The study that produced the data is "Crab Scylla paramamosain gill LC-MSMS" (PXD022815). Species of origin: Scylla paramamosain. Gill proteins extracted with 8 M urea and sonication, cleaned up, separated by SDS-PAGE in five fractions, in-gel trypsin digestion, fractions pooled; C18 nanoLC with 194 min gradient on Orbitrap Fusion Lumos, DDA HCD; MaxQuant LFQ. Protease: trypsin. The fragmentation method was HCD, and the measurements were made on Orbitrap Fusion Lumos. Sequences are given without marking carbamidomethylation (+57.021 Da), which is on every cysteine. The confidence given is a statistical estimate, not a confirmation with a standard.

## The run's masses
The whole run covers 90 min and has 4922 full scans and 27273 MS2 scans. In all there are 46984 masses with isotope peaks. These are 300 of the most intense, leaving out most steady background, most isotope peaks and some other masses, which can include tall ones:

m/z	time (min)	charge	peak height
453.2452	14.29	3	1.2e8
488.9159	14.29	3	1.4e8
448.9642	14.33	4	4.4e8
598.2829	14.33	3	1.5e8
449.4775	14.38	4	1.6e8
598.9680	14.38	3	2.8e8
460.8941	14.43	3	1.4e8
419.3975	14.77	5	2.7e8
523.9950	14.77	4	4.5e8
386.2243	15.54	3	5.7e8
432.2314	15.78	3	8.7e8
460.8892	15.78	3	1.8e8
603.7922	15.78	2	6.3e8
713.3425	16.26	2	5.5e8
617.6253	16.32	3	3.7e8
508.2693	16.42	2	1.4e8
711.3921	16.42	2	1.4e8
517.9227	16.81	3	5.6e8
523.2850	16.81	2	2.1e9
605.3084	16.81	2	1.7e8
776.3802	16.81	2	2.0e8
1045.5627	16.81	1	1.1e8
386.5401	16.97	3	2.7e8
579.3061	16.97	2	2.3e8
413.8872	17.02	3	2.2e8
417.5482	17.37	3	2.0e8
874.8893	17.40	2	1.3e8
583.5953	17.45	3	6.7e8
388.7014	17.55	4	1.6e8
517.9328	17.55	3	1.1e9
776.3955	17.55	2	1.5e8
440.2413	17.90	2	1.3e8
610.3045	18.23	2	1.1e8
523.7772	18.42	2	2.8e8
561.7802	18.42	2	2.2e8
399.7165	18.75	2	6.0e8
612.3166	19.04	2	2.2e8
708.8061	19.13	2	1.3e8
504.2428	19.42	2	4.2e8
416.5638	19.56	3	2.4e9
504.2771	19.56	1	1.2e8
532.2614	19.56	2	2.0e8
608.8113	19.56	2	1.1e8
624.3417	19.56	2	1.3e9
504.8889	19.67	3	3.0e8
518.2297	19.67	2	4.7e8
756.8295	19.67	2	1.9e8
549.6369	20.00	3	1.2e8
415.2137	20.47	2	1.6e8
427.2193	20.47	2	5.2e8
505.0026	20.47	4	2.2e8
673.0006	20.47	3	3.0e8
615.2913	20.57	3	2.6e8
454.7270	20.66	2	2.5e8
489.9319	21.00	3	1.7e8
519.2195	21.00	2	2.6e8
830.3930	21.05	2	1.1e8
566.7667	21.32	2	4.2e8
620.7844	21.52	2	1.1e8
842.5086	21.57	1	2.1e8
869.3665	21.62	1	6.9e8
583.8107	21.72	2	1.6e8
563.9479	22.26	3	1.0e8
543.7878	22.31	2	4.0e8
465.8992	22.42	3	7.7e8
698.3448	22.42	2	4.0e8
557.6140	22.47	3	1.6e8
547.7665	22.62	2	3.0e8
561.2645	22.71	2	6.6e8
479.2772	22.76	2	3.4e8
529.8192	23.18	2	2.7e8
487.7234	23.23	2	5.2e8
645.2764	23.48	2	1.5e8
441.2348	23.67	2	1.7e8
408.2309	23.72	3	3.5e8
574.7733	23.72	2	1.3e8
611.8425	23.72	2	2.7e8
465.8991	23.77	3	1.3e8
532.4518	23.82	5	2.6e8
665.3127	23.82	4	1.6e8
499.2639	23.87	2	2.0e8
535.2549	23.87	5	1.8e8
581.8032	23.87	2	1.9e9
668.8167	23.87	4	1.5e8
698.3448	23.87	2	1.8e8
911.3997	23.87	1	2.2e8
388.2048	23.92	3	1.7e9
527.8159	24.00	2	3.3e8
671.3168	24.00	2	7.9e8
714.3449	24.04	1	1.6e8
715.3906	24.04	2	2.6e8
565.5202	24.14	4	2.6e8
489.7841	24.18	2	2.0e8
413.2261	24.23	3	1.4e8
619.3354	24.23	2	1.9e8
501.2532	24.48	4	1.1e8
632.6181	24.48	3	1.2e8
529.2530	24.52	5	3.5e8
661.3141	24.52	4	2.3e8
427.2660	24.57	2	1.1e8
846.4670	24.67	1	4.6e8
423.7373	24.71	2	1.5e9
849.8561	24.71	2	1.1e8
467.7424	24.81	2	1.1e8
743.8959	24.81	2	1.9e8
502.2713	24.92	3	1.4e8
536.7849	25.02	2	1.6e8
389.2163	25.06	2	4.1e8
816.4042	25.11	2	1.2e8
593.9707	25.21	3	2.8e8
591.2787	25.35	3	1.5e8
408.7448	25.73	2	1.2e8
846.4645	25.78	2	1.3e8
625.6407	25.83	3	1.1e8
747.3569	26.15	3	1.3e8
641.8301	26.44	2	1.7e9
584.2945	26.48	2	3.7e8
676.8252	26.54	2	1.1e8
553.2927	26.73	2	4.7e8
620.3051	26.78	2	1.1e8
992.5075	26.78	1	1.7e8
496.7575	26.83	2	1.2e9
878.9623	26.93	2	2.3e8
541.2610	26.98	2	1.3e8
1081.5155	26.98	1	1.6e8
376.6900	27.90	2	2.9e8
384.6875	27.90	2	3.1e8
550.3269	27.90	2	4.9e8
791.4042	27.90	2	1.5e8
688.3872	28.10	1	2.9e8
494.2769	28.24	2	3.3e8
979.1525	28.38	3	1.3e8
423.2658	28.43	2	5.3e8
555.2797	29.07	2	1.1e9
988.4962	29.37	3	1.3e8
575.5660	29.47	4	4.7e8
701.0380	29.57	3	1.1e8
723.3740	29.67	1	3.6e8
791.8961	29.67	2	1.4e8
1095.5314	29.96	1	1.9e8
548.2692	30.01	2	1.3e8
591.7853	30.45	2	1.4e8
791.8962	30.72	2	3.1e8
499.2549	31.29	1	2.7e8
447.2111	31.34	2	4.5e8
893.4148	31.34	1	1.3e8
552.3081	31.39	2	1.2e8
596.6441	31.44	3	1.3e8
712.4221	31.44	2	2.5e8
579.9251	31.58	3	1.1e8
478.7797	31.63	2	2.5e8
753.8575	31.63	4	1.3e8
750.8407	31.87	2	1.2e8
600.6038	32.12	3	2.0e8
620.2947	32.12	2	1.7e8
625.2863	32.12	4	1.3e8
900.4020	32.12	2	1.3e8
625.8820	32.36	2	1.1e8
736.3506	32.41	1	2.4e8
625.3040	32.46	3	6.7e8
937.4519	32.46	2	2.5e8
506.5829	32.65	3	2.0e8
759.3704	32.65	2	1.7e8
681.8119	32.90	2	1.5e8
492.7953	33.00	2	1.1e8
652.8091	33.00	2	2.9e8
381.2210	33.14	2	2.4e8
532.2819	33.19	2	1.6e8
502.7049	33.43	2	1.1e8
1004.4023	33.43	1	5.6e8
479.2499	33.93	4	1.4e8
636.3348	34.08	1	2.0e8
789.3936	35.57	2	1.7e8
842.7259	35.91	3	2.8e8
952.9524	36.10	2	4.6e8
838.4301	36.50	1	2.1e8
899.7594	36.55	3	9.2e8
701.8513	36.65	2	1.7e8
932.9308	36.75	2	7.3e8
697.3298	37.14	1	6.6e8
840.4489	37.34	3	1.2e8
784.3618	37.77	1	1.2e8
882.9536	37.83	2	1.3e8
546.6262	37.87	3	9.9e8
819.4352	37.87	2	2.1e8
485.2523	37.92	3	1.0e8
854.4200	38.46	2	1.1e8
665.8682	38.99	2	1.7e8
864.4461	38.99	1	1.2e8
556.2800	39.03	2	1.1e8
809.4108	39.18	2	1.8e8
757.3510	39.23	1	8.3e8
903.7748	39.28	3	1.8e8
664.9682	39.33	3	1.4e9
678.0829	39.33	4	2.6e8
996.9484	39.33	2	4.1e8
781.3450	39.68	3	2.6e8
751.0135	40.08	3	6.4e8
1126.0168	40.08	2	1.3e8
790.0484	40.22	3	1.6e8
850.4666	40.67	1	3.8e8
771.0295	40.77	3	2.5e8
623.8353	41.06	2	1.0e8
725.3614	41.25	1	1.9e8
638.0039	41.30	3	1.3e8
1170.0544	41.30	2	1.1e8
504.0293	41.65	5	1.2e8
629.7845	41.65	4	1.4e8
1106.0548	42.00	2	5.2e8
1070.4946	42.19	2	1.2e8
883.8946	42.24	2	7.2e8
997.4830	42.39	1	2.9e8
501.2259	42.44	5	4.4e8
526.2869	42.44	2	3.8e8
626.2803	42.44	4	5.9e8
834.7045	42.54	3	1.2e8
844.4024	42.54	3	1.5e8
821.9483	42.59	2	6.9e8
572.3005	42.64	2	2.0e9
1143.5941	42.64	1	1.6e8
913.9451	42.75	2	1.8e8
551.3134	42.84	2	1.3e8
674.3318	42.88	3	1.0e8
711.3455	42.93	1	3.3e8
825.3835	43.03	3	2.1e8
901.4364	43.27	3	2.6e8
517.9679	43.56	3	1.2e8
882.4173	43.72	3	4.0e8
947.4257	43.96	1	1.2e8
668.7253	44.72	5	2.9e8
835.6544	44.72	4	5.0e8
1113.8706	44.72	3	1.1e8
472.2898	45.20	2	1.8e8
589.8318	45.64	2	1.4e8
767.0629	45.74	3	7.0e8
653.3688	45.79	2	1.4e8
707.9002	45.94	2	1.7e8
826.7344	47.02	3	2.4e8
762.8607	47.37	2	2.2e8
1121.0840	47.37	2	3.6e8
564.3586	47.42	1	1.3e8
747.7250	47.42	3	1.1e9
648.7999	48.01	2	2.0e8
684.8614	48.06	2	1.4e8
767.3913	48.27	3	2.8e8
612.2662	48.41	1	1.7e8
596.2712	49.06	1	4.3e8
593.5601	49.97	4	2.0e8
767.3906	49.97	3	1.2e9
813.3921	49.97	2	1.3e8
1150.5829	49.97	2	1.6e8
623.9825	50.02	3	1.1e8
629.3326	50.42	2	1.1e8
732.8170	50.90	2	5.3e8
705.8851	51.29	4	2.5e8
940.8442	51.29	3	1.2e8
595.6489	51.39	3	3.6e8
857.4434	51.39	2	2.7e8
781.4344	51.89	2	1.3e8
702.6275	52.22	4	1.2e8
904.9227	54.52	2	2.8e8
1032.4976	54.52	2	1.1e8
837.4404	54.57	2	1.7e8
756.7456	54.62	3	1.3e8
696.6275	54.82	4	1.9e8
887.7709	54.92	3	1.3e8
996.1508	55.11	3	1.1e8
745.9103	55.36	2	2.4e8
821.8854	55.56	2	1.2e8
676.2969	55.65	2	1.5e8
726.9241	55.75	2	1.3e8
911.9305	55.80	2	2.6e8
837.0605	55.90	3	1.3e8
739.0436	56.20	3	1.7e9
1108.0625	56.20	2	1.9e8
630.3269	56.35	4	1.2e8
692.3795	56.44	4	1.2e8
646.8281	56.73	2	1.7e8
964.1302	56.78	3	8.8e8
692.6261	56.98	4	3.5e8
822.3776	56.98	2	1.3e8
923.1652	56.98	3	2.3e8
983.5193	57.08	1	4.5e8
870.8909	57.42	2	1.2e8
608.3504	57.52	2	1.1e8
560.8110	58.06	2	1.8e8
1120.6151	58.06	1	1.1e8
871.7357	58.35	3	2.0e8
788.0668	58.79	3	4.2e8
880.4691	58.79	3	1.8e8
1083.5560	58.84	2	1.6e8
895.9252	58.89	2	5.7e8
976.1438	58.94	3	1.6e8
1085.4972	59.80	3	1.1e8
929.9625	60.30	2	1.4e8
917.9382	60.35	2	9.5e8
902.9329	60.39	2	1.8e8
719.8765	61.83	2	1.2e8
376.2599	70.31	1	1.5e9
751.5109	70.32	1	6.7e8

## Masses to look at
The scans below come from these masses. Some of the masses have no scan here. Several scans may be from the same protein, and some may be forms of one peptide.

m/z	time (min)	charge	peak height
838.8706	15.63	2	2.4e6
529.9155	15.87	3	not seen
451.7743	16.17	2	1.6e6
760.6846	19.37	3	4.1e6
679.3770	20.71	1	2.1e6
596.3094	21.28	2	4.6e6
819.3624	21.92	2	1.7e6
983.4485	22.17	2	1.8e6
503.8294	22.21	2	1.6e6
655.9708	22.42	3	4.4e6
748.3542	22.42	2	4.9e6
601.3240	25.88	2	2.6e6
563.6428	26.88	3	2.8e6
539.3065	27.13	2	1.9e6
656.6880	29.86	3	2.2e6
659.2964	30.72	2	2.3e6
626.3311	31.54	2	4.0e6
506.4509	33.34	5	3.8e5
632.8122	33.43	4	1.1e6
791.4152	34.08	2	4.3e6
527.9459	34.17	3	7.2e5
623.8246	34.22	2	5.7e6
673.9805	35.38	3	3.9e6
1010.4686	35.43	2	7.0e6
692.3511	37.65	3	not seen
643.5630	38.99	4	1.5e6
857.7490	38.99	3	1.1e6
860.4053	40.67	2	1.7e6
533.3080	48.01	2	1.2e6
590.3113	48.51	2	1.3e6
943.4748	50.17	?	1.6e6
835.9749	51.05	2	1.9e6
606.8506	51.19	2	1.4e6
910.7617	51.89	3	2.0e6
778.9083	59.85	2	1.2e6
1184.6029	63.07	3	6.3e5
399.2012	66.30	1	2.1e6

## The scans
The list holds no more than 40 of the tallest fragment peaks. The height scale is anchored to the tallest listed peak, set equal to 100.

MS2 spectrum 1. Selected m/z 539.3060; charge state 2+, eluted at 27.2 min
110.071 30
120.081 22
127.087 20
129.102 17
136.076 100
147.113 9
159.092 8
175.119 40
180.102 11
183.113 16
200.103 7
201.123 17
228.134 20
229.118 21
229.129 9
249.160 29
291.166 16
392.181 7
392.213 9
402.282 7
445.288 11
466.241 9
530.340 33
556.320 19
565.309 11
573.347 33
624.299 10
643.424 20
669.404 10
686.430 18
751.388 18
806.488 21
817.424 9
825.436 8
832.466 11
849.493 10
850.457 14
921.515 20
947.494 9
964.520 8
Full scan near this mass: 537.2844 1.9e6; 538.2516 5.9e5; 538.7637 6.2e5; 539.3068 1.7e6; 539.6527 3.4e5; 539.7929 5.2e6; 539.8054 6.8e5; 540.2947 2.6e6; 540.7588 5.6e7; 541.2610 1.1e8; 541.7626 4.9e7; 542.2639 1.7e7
Peaks accounted for: y1 175.12, y3 445.29, y4 573.35, y5 686.43, y6 849.49, y7 964.52, b2 229.12, b3 392.18, y4-NH3 556.32, y5-NH3 669.40, y6-NH3 832.47, y7-NH3 947.49, a2 201.12, int QV 228.13, immonium Y 136.08
Assignment: LDYIQVK[Carbamyl]R 0.85; alternatively none of these 0.15
From: Myosin motor domain-containing protein (O3P69_018921, A0AAW0SHC1)

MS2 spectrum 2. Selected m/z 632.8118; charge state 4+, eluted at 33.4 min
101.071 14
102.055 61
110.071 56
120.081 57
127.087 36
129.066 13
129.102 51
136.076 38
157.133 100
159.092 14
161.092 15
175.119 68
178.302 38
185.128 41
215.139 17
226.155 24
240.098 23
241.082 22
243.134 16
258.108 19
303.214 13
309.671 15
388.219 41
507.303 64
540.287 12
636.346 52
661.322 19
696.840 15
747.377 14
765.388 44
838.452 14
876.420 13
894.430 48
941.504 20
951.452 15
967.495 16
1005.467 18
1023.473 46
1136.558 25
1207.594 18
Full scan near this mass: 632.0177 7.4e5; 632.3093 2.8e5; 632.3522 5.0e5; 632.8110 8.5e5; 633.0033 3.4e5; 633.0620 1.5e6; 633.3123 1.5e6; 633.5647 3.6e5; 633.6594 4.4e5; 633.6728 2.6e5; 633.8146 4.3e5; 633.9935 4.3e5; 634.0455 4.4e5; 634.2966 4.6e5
Peaks accounted for: y1 175.12, y2 303.21, y4 507.30, y5 636.35, y6 765.39, y7 894.43, y8 1023.47, y9 1136.56, y10 1207.59, b2 185.13, b8 951.45, b11²⁺ 661.32, b12²⁺ 696.84, y5-H2O²⁺ 309.67, y6-H2O 747.38, y7-H2O 876.42, y8-H2O 1005.47, a2 157.13, int LE-CO 215.14, int EQ-H2O 240.10, int LE 243.13, int EQ 258.11, immonium Q 101.07, immonium E 102.06, immonium H 110.07, immonium F 120.08
Assignment: ALEQEKDHLQEALEEEEGFKR 0.99
From: Myosin motor domain-containing protein (O3P69_018921, A0AAW0SHC1)

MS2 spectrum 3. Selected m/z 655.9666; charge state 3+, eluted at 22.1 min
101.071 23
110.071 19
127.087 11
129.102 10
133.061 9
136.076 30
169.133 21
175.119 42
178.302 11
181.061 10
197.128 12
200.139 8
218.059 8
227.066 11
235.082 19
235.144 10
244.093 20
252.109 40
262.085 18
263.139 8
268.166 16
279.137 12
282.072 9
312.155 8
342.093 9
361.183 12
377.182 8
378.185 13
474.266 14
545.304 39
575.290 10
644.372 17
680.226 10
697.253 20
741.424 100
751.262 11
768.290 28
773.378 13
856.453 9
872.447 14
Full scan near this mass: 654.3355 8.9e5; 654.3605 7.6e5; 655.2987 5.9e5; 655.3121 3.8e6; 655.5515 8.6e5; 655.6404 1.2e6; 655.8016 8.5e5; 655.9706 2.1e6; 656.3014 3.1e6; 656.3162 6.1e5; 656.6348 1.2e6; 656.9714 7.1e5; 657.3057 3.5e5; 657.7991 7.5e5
Peaks accounted for: y1 175.12, y3 361.18, y4 474.27, y5 545.30, y6 644.37, y7 741.42, y8 856.45, b2 252.11, b6 697.25, b7 768.29, b2-NH3 235.08, b6-NH3 680.23, b7-NH3 751.26, int PV-CO 169.13, int PV 197.13, int DQ 244.09, int PVA 268.17, int DPV 312.16, immonium Q 101.07, immonium H 110.07
Assignment: NHNTDDAVDQDPVALGER 0.99
From: P-type domain-containing protein (O3P69_010470, A0AAW0TUN8)

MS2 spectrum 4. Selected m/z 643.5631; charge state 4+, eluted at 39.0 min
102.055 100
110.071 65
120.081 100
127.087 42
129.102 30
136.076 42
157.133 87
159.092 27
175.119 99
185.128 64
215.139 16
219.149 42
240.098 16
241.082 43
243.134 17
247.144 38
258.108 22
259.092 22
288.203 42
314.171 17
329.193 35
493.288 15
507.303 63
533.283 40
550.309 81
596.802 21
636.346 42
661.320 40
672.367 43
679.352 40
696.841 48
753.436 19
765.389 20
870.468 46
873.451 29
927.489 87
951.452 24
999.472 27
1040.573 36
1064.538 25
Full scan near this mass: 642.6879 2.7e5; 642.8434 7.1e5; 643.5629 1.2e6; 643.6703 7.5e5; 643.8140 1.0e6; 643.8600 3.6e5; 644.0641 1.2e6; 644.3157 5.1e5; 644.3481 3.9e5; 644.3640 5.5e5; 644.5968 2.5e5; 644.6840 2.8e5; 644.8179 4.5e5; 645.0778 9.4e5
Relative to scan 2, the neutral mass is about 43.01 Da heavier. Recurring here: scan 2's b2, b8, b11²⁺, b12²⁺ and y1. Shifted by that mass: that scan's y4 to 550.31, y5 to 679.35.
Peaks accounted for: y1 175.12, y3 493.29, y4 550.31, y5 679.35, b2 185.13, b3 314.17, b8 951.45, b9 1064.54, b10²⁺ 596.80, b11²⁺ 661.32, b12²⁺ 696.84, y2-NH3 329.19, y4-NH3 533.28, a2 157.13, int LE-CO 215.14, int EQ-H2O 240.10, int EE-H2O 241.08, int LE 243.13, int EQ 258.11, int EE 259.09, immonium E 102.06, immonium H 110.07, immonium F 120.08
Assignment: ALEQEKDHLQEALEEEEGFK[Carbamyl]R 0.90
From: Myosin motor domain-containing protein (O3P69_018921, A0AAW0SHC1)

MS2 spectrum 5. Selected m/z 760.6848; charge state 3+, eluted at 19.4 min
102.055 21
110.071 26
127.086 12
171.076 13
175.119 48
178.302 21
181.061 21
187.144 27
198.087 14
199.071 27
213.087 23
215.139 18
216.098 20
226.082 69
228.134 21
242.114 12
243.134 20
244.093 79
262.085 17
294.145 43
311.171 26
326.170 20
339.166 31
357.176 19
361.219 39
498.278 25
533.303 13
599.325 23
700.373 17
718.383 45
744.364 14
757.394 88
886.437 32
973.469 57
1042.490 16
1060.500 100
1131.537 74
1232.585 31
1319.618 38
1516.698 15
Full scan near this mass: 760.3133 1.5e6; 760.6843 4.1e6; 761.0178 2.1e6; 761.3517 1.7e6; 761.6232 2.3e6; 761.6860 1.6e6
Peaks accounted for: y1 175.12, y3 361.22, y4 498.28, y5 599.33, y6 700.37, y7 757.39, y8 886.44, y9 973.47, y10 1060.50, y11 1131.54, y12 1232.59, y13 1319.62, b2 244.09, b3 357.18, y10-H2O 1042.49, y16-CH4SO 1516.70, b2-H2O 226.08, b3-H2O 339.17, a1 102.06, a2 216.10, int TL-CO 187.14, int TL 215.14, int NL 228.13, int LE 243.13, int GGM[Oxidation] 262.09, immonium H 110.07
Assignment: ENLETLGGM[Oxidation]STASSEGTTHSVR 0.99
From: Plastin-2 (O3P69_006362, A0AAW0U5A9)

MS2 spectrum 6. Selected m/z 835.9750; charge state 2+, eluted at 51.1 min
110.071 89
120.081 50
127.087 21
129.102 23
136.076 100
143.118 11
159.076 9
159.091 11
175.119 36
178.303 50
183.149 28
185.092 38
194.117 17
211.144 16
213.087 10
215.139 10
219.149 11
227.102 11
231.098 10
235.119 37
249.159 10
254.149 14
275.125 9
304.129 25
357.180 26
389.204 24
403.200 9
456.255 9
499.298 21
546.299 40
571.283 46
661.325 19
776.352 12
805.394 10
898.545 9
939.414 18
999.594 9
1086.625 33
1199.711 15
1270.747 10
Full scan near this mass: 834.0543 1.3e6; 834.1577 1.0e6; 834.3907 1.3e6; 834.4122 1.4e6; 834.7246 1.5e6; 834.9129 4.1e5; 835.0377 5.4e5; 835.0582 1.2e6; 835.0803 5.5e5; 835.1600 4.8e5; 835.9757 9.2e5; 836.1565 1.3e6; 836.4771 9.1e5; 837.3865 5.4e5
Peaks accounted for: y1 175.12, y8 898.55, y9 999.59, y10 1086.63, y11 1199.71, y12 1270.75, b3-H2O 254.15, a2 143.12
Assignment: GLTEAISTNVALQVVR 0.90
From: P-type domain-containing protein (O3P69_010470, A0AAW0TUN8)

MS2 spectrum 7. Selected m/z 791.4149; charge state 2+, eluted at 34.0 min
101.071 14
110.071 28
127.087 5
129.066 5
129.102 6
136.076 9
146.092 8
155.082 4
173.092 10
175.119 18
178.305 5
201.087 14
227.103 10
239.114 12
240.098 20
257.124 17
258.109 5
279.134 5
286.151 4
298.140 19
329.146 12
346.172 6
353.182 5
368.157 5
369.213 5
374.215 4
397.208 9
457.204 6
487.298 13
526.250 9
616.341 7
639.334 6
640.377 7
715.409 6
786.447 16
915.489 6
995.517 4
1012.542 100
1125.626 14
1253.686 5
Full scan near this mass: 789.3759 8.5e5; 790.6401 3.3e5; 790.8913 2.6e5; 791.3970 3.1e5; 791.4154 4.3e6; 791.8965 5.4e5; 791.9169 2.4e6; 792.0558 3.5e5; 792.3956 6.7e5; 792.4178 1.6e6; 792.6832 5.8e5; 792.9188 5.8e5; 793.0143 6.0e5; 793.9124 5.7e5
Peaks accounted for: y1 175.12, y3 374.22, y4 487.30, y5 616.34, y6 715.41, y7 786.45, y8 915.49, y9 1012.54, y10 1125.63, y11 1253.69, b2 201.09, b3 329.15, b4 457.20, y2-NH3 286.15, y9-NH3 995.52, a2 173.09, int PE 227.10, int EQ-H2O 240.10, int QQ 257.12, int EQ 258.11, int PEA 298.14, int PEAV 397.21, int PEAVE 526.25, int PEAVEL 639.33, immonium Q 101.07
Assignment: AEQQLPEAVELAQR 0.99
From: Laminin subunit alpha (O3P69_010835, A0AAW0TGI6)

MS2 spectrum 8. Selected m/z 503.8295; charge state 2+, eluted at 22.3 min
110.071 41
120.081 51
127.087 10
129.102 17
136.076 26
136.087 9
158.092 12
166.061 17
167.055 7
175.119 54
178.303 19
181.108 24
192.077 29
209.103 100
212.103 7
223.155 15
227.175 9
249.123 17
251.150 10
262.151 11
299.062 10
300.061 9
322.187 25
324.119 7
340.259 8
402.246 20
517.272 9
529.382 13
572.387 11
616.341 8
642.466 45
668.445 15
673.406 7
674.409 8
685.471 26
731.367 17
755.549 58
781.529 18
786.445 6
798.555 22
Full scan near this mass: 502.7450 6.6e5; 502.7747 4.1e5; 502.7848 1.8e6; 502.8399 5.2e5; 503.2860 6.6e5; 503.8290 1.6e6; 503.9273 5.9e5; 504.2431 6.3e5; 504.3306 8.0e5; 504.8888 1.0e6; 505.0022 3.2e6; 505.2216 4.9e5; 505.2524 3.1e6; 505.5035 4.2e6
Peaks accounted for: y1 175.12, y4 572.39, y5 685.47, y6 798.56, b2 209.10, b3 322.19, y1-NH3 158.09, y5-NH3 668.45, y6-NH3 781.53, a2 181.11, int HI-CO 223.16, int II 227.18, int HI 251.15, int IIL 340.26, immonium H 110.07
Assignment: AHIILLK[Carbamyl]R 0.85; alternatively none of these 0.15
From: Laminin subunit alpha (O3P69_010835, A0AAW0TGI6)

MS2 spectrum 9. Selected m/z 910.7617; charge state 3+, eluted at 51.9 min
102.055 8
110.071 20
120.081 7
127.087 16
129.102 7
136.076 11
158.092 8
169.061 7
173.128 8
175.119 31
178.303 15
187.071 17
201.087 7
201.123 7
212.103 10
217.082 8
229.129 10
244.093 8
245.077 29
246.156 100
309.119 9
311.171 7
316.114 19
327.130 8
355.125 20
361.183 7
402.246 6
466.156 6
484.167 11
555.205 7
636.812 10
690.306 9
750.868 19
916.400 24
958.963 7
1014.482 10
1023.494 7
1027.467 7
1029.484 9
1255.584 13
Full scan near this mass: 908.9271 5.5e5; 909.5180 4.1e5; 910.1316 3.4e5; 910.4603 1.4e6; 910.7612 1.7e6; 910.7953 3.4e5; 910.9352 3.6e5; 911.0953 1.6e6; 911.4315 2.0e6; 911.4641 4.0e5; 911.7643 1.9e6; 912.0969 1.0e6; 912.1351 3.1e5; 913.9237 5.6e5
Peaks accounted for: y1 175.12, y2 246.16, y3 361.18, y6 690.31, y8 916.40, y9 1029.48, y11²⁺ 636.81, y13²⁺ 750.87, y17²⁺ 958.96, b2 187.07, b10 1014.48, y1-NH3 158.09, y2-NH3 229.13, y11-NH3 1255.58, b2-H2O 169.06, b4-H2O 355.13, b5-H2O 484.17, b6-H2O 555.21, a1 102.06, int SI-CO 173.13, int EA 201.09, int SI 201.12, int TD 217.08, int GAD 244.09, int DE 245.08, int ADE 316.11
Assignment: EGADEAIQSITDVESRLPEAEEDAR 0.90
From: Laminin subunit alpha (O3P69_010835, A0AAW0TGI6)

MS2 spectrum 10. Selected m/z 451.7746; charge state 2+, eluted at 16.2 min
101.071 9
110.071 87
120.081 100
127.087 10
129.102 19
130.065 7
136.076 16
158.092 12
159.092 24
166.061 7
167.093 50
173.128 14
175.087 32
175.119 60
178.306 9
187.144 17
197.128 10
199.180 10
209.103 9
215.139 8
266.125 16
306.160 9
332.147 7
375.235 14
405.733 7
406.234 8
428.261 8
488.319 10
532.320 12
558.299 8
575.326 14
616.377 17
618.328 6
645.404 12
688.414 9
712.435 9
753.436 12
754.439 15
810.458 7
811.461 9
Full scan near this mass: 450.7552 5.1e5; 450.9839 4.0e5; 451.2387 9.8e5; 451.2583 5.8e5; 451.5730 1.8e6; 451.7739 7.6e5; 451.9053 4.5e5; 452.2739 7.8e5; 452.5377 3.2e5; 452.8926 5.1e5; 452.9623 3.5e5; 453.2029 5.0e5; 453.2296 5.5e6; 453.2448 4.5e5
Peaks accounted for: y1 175.12, y4 575.33, y5 688.41, b2 215.14, y1-NH3 158.09, y4-NH3 558.30, b2-H2O 197.13, a2 187.14, immonium Q 101.07
Assignment: LTIQK[Carbamyl]TR 0.85; alternatively none of these 0.15
From: Laminin subunit alpha (O3P69_010835, A0AAW0TGI6)

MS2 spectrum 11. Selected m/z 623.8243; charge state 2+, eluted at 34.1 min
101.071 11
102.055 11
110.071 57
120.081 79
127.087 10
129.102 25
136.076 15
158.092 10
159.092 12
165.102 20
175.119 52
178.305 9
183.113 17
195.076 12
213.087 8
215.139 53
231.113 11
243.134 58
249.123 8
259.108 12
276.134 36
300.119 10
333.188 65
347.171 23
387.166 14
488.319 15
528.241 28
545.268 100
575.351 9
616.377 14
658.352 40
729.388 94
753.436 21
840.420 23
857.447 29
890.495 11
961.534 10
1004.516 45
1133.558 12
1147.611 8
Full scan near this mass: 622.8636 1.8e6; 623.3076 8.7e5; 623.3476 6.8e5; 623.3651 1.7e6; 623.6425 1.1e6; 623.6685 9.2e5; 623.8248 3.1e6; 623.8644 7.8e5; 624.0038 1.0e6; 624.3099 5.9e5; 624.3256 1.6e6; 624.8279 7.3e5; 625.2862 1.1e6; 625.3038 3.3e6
Peaks accounted for: y1 175.12, y3 333.19, y5 545.27, y6 658.35, y7 729.39, y8 857.45, y9 1004.52, y10 1133.56, b2 243.13, y1-NH3 158.09, y5-NH3 528.24, y8-NH3 840.42, a2 215.14, int PD 213.09, int FQ 276.13, int PDS 300.12, int FQA 347.17, immonium Q 101.07, immonium E 102.06, immonium F 120.08
Assignment: IEFQALPDSAR 0.99
From: Laminin subunit alpha (O3P69_010835, A0AAW0TGI6)
Probably co-isolated: KGELFFWAHHQLTVR (3+), giving y4 488.32, y5 616.38, y6 753.44, y7 890.50, y8 961.53, y9 1147.61

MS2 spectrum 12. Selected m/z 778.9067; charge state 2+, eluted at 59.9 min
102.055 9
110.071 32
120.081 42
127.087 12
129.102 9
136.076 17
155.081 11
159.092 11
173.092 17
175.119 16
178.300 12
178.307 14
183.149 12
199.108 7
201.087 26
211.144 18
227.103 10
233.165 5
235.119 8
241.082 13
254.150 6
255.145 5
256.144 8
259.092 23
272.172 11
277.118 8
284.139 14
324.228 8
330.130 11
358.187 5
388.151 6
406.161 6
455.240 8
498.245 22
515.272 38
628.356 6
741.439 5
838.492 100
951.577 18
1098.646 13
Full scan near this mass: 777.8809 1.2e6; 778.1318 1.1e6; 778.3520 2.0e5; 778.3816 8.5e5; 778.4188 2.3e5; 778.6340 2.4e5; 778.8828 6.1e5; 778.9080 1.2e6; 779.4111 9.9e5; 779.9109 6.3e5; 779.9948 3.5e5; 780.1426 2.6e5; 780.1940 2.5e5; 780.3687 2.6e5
Peaks accounted for: y1 175.12, y4 515.27, y5 628.36, y6 741.44, y7 838.49, y8 951.58, y9 1098.65, b2 201.09, b3 330.13, y4-NH3 498.25, a2 173.09, int LP-CO 183.15, int LP 211.14, int EE-H2O 241.08, int PW-CO 256.14, int EE 259.09, int EF 277.12, int PW 284.14, int LPL 324.23, int EEF-H2O 388.15, int EEF 406.16, immonium E 102.06, immonium F 120.08, immonium W 159.09
Assignment: AEEEFLPLLPWGR 0.99
From: Dipeptidyl peptidase 3 (O3P69_009535, A0AAW0SV56)

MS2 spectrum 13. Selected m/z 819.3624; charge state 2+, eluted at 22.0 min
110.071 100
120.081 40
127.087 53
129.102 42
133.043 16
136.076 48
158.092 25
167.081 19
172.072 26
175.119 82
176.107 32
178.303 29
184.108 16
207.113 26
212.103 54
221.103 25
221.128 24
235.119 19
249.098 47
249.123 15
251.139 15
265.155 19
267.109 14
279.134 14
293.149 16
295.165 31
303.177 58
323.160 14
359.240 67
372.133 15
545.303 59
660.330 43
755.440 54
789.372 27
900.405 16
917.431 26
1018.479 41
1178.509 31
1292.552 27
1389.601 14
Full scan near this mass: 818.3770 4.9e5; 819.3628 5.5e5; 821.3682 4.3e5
Peaks accounted for: y1 175.12, y3 359.24, y5 545.30, y6 660.33, y7 789.37, y8 917.43, y9 1018.48, y10 1178.51, y11 1292.55, y12 1389.60, b2 249.12, y1-NH3 158.09, y8-NH3 900.41, a2 221.13, int PN-CO 184.11, int PN 212.10, int PNC 372.13, immonium F 120.08, immonium C(cam) 133.04
Assignment: FTPNCTQEDADLAR 0.99
From: Dipeptidyl peptidase 3 (O3P69_009535, A0AAW0SV56)

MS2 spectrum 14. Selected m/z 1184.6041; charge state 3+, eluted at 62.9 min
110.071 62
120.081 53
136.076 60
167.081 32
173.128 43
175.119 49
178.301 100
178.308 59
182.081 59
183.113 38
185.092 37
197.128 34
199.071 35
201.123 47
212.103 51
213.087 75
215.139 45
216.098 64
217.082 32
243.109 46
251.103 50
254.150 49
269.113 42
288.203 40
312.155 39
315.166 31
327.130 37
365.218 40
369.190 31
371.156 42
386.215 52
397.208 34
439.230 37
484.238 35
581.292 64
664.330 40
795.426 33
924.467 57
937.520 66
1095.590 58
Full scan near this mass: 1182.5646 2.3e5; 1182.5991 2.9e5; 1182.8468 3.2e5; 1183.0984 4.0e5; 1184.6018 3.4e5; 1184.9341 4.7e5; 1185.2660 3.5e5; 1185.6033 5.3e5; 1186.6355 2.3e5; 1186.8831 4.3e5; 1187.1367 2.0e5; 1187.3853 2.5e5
Peaks accounted for: y1 175.12, y3 386.22, y8 937.52, y10 1095.59, y3-NH3 369.19, a2 251.10, immonium Y 136.08
Assignment: DYTNPSLPTGDPALDSALAIGVSSISAPNLNLPNR at M+1 0.55; alternatively none of these 0.45
From: RRM domain-containing protein (O3P69_020050, A0AAW0TKU6), if the peptide is right

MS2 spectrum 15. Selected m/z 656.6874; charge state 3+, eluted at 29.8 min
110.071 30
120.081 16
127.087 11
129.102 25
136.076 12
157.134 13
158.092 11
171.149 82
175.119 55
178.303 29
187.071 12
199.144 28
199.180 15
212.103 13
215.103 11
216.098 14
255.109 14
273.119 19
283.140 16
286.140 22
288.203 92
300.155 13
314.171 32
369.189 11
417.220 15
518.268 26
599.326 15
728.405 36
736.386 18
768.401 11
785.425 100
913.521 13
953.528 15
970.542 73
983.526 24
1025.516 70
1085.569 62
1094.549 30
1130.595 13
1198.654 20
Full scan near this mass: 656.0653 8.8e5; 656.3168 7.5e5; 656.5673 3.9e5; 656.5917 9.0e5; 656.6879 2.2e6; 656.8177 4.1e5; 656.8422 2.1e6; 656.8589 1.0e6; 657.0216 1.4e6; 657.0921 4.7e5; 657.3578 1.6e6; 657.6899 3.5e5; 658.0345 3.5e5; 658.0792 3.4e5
Peaks accounted for: y1 175.12, y4 417.22, y5 518.27, y7 728.41, y8 785.43, y9 913.52, y10 970.54, y11 1085.57, y12 1198.65, b2 199.14, b3 314.17, y1-NH3 158.09, y8-NH3 768.40, a2 171.15, int DA 187.07, int VD 215.10, int NT 216.10, int GNT-H2O 255.11, int GNT 273.12, int VDA 286.14, int DAL 300.16
Assignment: VVDALGNTIDGKGPITGGQR 0.99
From: ATP synthase subunit alpha (O3P69_017724, A0AAW0SJ94)

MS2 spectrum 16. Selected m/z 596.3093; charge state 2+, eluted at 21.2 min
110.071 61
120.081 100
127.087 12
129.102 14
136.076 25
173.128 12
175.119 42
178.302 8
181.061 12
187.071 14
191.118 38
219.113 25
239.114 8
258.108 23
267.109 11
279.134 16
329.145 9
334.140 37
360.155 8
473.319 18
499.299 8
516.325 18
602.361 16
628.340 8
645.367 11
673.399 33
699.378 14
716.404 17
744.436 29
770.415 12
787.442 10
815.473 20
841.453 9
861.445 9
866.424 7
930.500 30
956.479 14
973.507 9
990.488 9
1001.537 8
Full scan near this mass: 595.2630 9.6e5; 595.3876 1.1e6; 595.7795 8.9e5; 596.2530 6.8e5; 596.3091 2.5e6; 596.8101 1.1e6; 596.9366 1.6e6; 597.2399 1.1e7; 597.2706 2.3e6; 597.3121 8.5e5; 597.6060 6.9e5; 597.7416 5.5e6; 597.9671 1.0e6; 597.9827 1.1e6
Peaks accounted for: y1 175.12, y4 516.33, y5 645.37, y6 716.40, y7 787.44, y9 973.51, b2 219.11, b3 334.14, y4-NH3 499.30, y5-NH3 628.34, y6-NH3 699.38, y7-NH3 770.42, y8-NH3 841.45, y9-NH3 956.48, a2 191.12, int AD 187.07, int ADA 258.11, int ADAA 329.15, immonium F 120.08
Assignment: FADAAAEGIK[Carbamyl]R 0.75; alternatively none of these 0.25
From: Cytosol aminopeptidase domain-containing protein (O3P69_003824, A0AAW0UFT0), if the peptide is right

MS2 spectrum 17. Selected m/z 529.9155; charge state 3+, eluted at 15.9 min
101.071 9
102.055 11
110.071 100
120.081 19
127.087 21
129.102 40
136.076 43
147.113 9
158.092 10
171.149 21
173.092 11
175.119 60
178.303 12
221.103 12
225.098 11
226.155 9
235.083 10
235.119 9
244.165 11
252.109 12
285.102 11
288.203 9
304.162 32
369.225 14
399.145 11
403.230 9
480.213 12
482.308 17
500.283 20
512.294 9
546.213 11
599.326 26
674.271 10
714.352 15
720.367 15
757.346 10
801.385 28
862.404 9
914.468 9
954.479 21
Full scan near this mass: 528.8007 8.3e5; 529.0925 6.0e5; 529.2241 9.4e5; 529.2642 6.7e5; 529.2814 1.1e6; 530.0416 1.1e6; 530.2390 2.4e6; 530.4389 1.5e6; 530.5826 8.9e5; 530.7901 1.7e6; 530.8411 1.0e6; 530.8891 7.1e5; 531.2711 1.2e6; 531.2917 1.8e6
Peaks accounted for: y1 175.12, y2 288.20, y4 512.29, y5 599.33, y6 714.35, y7 801.39, y8 914.47, b2 285.10, b3 399.15, b4 546.21, b5 674.27, y1-NH3 158.09, b2-CH4SO 221.10, int SH 225.10, int HN 252.11, immonium Q 101.07, immonium H 110.07, immonium F 120.08
Assignment: M[Oxidation]HNFQLSDSSHLR 0.99
From: RRM domain-containing protein (O3P69_020050, A0AAW0TKU6)

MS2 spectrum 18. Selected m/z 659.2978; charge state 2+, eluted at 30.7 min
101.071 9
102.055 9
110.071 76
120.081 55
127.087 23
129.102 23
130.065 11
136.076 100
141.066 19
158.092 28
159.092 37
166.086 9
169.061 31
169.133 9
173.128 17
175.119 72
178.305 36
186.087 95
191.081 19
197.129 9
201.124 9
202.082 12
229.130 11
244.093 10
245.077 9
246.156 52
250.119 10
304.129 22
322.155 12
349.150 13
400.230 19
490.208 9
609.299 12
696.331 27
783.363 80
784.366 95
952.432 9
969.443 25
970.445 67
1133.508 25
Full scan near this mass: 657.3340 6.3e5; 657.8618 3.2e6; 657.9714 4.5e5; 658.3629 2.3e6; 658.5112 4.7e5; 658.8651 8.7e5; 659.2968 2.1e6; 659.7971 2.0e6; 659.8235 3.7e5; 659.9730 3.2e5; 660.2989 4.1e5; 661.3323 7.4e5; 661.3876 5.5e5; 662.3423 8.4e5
Peaks accounted for: y1 175.12, y2 246.16, y5 609.30, y6 696.33, y7 783.36, y8 969.44, b2 186.09, b3 349.15, y2-NH3 229.13, b2-NH3 169.06, a2 158.09, immonium E 102.06, immonium F 120.08, immonium Y 136.08, immonium W 159.09
Assignment: ANYWSSSFEAR 0.99
From: Laminin subunit alpha (O3P69_010835, A0AAW0TGI6)

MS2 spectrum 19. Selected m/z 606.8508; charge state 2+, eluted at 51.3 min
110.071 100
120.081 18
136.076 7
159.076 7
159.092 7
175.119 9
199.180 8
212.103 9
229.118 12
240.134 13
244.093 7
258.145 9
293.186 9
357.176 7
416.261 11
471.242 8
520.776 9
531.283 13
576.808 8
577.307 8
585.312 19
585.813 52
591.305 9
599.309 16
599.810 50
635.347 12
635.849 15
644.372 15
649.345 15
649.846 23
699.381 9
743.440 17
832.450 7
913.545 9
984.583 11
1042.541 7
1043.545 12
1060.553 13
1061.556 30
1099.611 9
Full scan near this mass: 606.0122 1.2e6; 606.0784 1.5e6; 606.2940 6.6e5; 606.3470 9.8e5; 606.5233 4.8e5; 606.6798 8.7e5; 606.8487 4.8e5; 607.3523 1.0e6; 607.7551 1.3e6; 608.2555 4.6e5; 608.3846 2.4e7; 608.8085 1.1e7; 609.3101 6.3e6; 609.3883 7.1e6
Peaks accounted for: y1 175.12, y3 416.26, y4 531.28, y5 644.37, y6 743.44, y8 913.55, y9 984.58, y10 1099.61, b2 229.12, b4 357.18
Assignment: IDAGLVLDQLR 0.99
From: Myosin motor domain-containing protein (O3P69_018921, A0AAW0SHC1)

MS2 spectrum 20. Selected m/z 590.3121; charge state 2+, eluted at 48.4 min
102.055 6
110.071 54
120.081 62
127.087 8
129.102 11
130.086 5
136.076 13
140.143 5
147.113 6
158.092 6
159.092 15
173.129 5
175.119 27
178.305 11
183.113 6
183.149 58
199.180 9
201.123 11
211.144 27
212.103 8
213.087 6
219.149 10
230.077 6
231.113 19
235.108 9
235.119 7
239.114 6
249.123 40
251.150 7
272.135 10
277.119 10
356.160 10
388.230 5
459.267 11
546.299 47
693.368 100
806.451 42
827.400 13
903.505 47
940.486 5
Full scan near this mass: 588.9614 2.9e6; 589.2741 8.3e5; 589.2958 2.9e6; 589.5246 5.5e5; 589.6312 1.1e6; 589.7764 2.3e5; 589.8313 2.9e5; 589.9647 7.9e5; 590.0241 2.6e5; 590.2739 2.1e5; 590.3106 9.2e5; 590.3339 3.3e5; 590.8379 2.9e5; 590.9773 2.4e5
Peaks accounted for: y1 175.12, y3 388.23, y4 459.27, y5 546.30, y6 693.37, y7 806.45, y8 903.51, b2 277.12, y1-NH3 158.09, y2-NH3 272.14, b3-H2O 356.16, a1 102.06, a2 249.12, int PL-CO 183.15, int PL 211.14, int FS 235.11, immonium F 120.08
Assignment: EFPLFSAVNR 0.99
From: Cytosol aminopeptidase domain-containing protein (O3P69_003824, A0AAW0UFT0)

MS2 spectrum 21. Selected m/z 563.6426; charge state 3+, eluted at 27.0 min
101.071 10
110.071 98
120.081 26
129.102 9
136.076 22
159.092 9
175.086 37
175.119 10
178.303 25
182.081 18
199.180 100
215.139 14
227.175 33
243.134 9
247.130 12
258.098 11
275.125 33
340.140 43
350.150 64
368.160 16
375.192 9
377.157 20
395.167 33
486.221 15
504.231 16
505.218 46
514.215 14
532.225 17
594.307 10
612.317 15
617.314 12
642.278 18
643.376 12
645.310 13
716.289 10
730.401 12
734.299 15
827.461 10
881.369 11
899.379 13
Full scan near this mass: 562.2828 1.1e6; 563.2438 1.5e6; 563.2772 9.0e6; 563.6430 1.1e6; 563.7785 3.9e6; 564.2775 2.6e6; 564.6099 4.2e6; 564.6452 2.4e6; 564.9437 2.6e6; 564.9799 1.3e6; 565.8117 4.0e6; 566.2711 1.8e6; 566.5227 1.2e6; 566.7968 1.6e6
Peaks accounted for: y6 643.38, y8 827.46, b5 612.32, b6²⁺ 375.19, y1-H2O 129.10, b5-H2O 594.31, immonium Q 101.07, immonium H 110.07
Assignment: HM[Oxidation]ITIHLPSPVTAQK 0.75; alternatively none of these 0.25
From: Tr-type G domain-containing protein (O3P69_015347, A0AAW0T569), if the peptide is right

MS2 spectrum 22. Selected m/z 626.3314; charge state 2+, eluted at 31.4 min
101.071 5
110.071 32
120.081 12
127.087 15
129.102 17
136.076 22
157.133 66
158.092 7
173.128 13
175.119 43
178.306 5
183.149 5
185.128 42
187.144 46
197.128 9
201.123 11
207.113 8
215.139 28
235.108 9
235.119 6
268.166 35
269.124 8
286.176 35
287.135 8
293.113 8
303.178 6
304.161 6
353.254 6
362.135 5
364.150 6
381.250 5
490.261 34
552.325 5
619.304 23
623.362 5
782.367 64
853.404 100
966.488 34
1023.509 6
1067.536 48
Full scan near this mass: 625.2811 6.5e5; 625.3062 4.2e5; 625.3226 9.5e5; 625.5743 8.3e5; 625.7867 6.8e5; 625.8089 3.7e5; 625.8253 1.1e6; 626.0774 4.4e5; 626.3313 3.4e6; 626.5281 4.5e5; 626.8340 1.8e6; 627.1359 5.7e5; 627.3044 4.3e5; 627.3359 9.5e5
Peaks accounted for: y1 175.12, y2 304.16, y4 490.26, y5 619.30, y6 782.37, y7 853.40, y8 966.49, y9 1067.54, b2 185.13, b3 286.18, y1-NH3 158.09, y2-NH3 287.14, b3-H2O 268.17, b4-H2O 381.25, a2 157.13, int IT-CO 187.14, int IT-H2O 197.13, int AY-CO 207.11, int IT 215.14, int AY 235.11, int YE 293.11, int AYE 364.15, immonium Y 136.08
Assignment: AITLAYESVER 0.99
From: Laminin subunit alpha (O3P69_010835, A0AAW0TGI6)

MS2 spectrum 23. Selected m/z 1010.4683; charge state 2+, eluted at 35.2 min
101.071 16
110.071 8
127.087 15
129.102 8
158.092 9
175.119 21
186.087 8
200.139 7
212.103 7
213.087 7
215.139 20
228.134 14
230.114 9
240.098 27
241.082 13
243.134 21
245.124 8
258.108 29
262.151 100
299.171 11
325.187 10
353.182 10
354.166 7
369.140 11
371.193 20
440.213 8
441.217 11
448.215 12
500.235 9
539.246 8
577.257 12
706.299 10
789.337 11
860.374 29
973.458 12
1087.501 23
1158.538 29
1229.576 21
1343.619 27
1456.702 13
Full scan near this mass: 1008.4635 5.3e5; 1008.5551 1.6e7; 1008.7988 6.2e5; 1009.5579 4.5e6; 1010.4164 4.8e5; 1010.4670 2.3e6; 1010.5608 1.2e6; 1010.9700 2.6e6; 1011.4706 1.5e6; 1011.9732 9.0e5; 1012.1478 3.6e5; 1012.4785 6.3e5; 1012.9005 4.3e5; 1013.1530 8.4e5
Peaks accounted for: y1 175.12, y2 262.15, y4 448.22, y5 577.26, y6 706.30, b2 243.13, b3 371.19, b4 500.24, y1-NH3 158.09, y2-NH3 245.12, y7-CH4SO 789.34, y8-CH4SO 860.37, y9-CH4SO 973.46, y10-CH4SO 1087.50, y11-CH4SO 1158.54, y12-CH4SO 1229.58, y13-CH4SO 1343.62, y14-CH4SO 1456.70, b3-H2O 353.18, b3-NH3 354.17, a2 215.14, int LNA 299.17, immonium Q 101.07
Assignment: LEQELNAANIAM[Oxidation]EEADSR 0.90
From: Myosin motor domain-containing protein (O3P69_018921, A0AAW0SHC1)

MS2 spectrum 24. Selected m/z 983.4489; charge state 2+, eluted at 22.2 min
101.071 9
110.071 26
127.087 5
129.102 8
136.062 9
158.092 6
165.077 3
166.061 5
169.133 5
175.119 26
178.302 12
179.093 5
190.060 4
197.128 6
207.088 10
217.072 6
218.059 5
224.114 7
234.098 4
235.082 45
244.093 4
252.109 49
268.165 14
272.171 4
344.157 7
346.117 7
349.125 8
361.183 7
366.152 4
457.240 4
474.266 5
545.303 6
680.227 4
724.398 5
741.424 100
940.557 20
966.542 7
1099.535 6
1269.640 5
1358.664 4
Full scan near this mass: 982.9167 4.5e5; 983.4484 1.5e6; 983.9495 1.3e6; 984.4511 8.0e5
Same neutral mass as scan 3, at another charge and at about the same time. The peaks in common include scan 3's b2, y1, y3, y4, y5 and y7.
Peaks accounted for: y1 175.12, y3 361.18, y4 474.27, y5 545.30, y7 741.42, y10 1099.54, y12 1269.64, b2 252.11, b3 366.15, y1-NH3 158.09, y3-NH3 344.16, y4-NH3 457.24, y7-NH3 724.40, b2-H2O 234.10, b2-NH3 235.08, b3-NH3 349.13, b6-NH3 680.23, a2 224.11, int PV-CO 169.13, int PV 197.13, int DQ 244.09, int PVA 268.17, immonium Q 101.07, immonium H 110.07
Assignment: NHNTDDAVDQDPVALGER 0.99
From: P-type domain-containing protein (O3P69_010470, A0AAW0TUN8)

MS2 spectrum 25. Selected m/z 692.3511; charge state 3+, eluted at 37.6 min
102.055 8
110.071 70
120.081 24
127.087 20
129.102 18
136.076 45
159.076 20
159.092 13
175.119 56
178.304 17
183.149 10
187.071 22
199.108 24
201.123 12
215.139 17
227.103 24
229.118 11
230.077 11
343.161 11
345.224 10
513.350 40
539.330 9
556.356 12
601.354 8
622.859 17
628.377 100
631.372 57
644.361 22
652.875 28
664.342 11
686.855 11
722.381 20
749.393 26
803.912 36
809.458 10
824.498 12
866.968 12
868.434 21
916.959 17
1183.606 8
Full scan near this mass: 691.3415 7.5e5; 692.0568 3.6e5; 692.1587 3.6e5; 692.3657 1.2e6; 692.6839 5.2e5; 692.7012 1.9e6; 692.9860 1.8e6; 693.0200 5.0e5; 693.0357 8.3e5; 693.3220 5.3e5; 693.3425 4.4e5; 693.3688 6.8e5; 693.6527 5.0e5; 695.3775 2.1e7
Peaks accounted for: y1 175.12, y3 345.22, y13²⁺ 722.38, y14²⁺ 803.91, y15²⁺ 868.43, y16²⁺ 916.96, y10-NH3 1183.61, a2 215.14, immonium E 102.06, immonium Y 136.08
Assignment: LEPEYATAAQELREEGIR 0.90
From: Protein disulfide-isomerase (O3P69_011559, A0AAW0T7D0)

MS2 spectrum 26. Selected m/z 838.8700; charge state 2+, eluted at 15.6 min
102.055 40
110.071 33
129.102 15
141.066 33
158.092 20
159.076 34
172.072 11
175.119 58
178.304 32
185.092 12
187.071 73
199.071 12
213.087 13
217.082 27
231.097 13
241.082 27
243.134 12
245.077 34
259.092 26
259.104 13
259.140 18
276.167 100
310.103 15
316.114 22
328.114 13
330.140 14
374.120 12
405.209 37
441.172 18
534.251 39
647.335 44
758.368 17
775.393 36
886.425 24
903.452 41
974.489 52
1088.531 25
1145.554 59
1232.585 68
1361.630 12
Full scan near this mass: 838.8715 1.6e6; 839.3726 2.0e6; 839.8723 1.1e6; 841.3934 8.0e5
Peaks accounted for: y1 175.12, y2 276.17, y3 405.21, y4 534.25, y5 647.34, y6 775.39, y7 903.45, y8 974.49, y9 1088.53, y10 1145.55, y11 1232.59, y12 1361.63, b2 187.07, b3 316.11, y1-NH3 158.09, y2-NH3 259.14, y6-NH3 758.37, y7-NH3 886.43, a2 159.08, int GN 172.07, int ES-H2O 199.07, int ET-H2O 213.09, int ES 217.08, int ET 231.10, int EE-H2O 241.08, int LE 243.13, int DE 245.08, int EE 259.09, int SGN 259.10, int SGNA 330.14, int DEE 374.12, immonium E 102.06
Assignment: ADEESGNAQQLEETR 0.99
From: Myosin motor domain-containing protein (O3P69_018921, A0AAW0SHC1)

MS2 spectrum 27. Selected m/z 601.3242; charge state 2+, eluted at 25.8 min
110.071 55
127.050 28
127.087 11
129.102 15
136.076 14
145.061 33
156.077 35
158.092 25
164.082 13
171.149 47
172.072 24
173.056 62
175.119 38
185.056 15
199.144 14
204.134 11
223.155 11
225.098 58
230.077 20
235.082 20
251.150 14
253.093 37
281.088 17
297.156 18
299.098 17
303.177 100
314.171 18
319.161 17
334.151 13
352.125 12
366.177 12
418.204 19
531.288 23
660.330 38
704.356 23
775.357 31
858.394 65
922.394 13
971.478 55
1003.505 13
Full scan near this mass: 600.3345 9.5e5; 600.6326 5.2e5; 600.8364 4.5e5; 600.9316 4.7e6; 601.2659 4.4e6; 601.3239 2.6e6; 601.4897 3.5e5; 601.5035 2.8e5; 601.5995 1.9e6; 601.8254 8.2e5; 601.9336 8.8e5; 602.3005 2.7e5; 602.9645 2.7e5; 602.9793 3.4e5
Against scan 15, the neutral mass is about 766.41 Da lighter. Shared peaks include that scan's b2 and b3. Shifted by that mass: scan 15's y10 to 204.13 (y2 here), y11 to 319.16 (y3 here).
Peaks accounted for: y2 204.13, y3 319.16, y7 704.36, y10 1003.51, b2 199.14, b3 314.17, y1-H2O 129.10, a2 171.15
Assignment: VVDALGNTIDGK 0.90
From: ATP synthase subunit alpha (O3P69_017724, A0AAW0SJ94)

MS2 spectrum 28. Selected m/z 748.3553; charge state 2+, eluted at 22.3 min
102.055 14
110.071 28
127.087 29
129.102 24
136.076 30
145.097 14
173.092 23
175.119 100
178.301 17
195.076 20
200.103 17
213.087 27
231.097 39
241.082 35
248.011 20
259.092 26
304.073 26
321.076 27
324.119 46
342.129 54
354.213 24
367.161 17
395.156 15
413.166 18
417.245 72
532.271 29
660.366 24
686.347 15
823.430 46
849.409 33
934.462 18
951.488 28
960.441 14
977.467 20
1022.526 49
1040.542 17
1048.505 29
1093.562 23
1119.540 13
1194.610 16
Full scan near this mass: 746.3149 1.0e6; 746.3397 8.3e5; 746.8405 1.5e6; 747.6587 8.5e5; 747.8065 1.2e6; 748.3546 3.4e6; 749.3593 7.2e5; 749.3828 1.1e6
Peaks accounted for: no assignments
Assignment: no reliable match

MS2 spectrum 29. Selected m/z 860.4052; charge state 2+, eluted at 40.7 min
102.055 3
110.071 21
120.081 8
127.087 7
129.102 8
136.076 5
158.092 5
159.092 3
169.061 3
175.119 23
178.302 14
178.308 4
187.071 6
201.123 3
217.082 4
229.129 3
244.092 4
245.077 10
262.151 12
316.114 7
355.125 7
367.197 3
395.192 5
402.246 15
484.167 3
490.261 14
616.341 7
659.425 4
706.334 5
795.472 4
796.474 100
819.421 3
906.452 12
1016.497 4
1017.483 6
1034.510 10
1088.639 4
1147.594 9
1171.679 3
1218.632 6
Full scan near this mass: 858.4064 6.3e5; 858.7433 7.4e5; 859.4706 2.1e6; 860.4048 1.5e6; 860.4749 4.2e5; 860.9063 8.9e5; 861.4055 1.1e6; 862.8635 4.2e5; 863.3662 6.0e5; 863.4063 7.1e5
Peaks accounted for: y1 175.12, y2 262.15, y4 490.26, y6 706.33, y7 819.42, y8 906.45, y9 1034.51, y10 1147.59, y11 1218.63, b2 187.07, y1-NH3 158.09, y9-H2O 1016.50, y9-NH3 1017.48, b2-H2O 169.06, b4-H2O 355.13, b5-H2O 484.17, a1 102.06, int GAD 244.09, int ADE 316.11
Assignment: EGADEAIQSITDVESR 0.99
From: Laminin subunit alpha (O3P69_010835, A0AAW0TGI6)

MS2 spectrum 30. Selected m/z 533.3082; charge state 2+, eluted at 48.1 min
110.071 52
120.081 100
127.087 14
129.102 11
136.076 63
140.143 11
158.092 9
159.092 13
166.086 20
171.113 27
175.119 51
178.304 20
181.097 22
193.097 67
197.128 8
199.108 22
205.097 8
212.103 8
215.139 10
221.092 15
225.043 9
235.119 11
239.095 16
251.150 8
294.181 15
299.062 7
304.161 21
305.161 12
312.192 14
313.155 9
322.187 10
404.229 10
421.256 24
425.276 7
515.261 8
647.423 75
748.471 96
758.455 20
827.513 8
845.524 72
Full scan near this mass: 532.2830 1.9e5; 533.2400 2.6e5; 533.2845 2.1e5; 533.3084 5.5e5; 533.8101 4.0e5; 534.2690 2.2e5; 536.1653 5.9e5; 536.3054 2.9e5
Peaks accounted for: y1 175.12, y2 322.19, y3 421.26, y5 647.42, y6 748.47, y7 845.52, b2 221.09, y1-NH3 158.09, y2-NH3 305.16, y3-NH3 404.23, y7-H2O 827.51, a2 193.10, int PT-CO 171.11, int PT-H2O 181.10, int TL-H2O 197.13, int PT 199.11, int TL 215.14, int PTL-H2O 294.18, int PTL 312.19, int PTLI 425.28, immonium F 120.08, immonium Y 136.08
Assignment: GYPTLIVFR 0.99
From: Protein disulfide-isomerase (O3P69_011559, A0AAW0T7D0)

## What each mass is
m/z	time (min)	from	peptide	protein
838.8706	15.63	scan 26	ADEESGNAQQLEETR	Myosin motor domain-containing protein (A0AAW0SHC1)
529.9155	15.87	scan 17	M[Oxidation]HNFQLSDSSHLR	RRM domain-containing protein (A0AAW0TKU6)
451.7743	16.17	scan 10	LTIQK[Carbamyl]TR	Laminin subunit alpha (A0AAW0TGI6)
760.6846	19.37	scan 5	ENLETLGGM[Oxidation]STASSEGTTHSVR	Plastin-2 (A0AAW0U5A9)
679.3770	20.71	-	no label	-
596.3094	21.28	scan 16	FADAAAEGIK[Carbamyl]R (uncertain)	Cytosol aminopeptidase domain-containing protein (A0AAW0UFT0), if the peptide is right
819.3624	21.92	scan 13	FTPNCTQEDADLAR	Dipeptidyl peptidase 3 (A0AAW0SV56)
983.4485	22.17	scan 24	NHNTDDAVDQDPVALGER	P-type domain-containing protein (A0AAW0TUN8)
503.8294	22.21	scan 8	AHIILLK[Carbamyl]R	Laminin subunit alpha (A0AAW0TGI6)
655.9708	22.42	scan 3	NHNTDDAVDQDPVALGER	P-type domain-containing protein (A0AAW0TUN8)
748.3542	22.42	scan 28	no label	-
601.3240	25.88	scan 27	VVDALGNTIDGK	ATP synthase subunit alpha (A0AAW0SJ94)
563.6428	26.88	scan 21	HM[Oxidation]ITIHLPSPVTAQK (uncertain)	Tr-type G domain-containing protein (A0AAW0T569), if the peptide is right
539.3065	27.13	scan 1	LDYIQVK[Carbamyl]R	Myosin motor domain-containing protein (A0AAW0SHC1)
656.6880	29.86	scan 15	VVDALGNTIDGKGPITGGQR	ATP synthase subunit alpha (A0AAW0SJ94)
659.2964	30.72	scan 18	ANYWSSSFEAR	Laminin subunit alpha (A0AAW0TGI6)
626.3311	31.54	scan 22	AITLAYESVER	Laminin subunit alpha (A0AAW0TGI6)
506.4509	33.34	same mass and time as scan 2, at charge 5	ALEQEKDHLQEALEEEEGFKR	Myosin motor domain-containing protein (A0AAW0SHC1)
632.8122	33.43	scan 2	ALEQEKDHLQEALEEEEGFKR	Myosin motor domain-containing protein (A0AAW0SHC1)
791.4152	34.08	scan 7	AEQQLPEAVELAQR	Laminin subunit alpha (A0AAW0TGI6)
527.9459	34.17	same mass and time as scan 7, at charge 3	AEQQLPEAVELAQR	Laminin subunit alpha (A0AAW0TGI6)
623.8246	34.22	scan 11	IEFQALPDSAR	Laminin subunit alpha (A0AAW0TGI6)
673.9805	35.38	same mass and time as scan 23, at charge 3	LEQELNAANIAM[Oxidation]EEADSR	Myosin motor domain-containing protein (A0AAW0SHC1)
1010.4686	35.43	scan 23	LEQELNAANIAM[Oxidation]EEADSR	Myosin motor domain-containing protein (A0AAW0SHC1)
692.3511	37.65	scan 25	LEPEYATAAQELREEGIR	Protein disulfide-isomerase (A0AAW0T7D0)
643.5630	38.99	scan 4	ALEQEKDHLQEALEEEEGFK[Carbamyl]R	Myosin motor domain-containing protein (A0AAW0SHC1)
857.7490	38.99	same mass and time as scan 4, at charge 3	ALEQEKDHLQEALEEEEGFK[Carbamyl]R	Myosin motor domain-containing protein (A0AAW0SHC1)
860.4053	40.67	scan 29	EGADEAIQSITDVESR	Laminin subunit alpha (A0AAW0TGI6)
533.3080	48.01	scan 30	GYPTLIVFR	Protein disulfide-isomerase (A0AAW0T7D0)
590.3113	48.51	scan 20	EFPLFSAVNR	Cytosol aminopeptidase domain-containing protein (A0AAW0UFT0)
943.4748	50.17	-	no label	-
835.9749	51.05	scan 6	GLTEAISTNVALQVVR	P-type domain-containing protein (A0AAW0TUN8)
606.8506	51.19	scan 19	IDAGLVLDQLR	Myosin motor domain-containing protein (A0AAW0SHC1)
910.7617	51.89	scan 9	EGADEAIQSITDVESRLPEAEEDAR	Laminin subunit alpha (A0AAW0TGI6)
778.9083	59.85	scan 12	AEEEFLPLLPWGR	Dipeptidyl peptidase 3 (A0AAW0SV56)
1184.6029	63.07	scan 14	DYTNPSLPTGDPALDSALAIGVSSISAPNLNLPNR at M+1 (uncertain)	RRM domain-containing protein (A0AAW0TKU6), if the peptide is right
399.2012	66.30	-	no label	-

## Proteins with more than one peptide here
- Scans 1, 2, 4, 19, 23 and 26: 5 peptides of Myosin motor domain-containing protein (O3P69_018921, A0AAW0SHC1). These scans cover residues 350-360, 945-962, 1000-1020, 1040-1054 and 1643-1650 of its 1675 residues.
- Scans 3, 6 and 24: 2 peptides of P-type domain-containing protein (O3P69_010470, A0AAW0TUN8). These scans cover residues 675-690 and 772-789 of its 1038 residues.
- Scans 7, 8, 9, 10, 11, 18, 22 and 29: 8 peptides of Laminin subunit alpha (O3P69_010835, A0AAW0TGI6). These scans cover residues 1750-1760, 2591-2615, 2627-2651, 2675-2681, 3349-3359 and 3527-3534 of its 3695 residues.
- Scans 12 and 13: 2 peptides of Dipeptidyl peptidase 3 (O3P69_009535, A0AAW0SV56). These scans cover residues 253-266 and 425-437 of its 589 residues.
- Scans 15 and 27: 2 peptides of ATP synthase subunit alpha (O3P69_017724, A0AAW0SJ94). These scans cover residues 147-166 of its 550 residues.
- Scans 25 and 30: 2 peptides of Protein disulfide-isomerase (O3P69_011559, A0AAW0T7D0). These scans cover residues 79-96 and 230-238 of its 651 residues.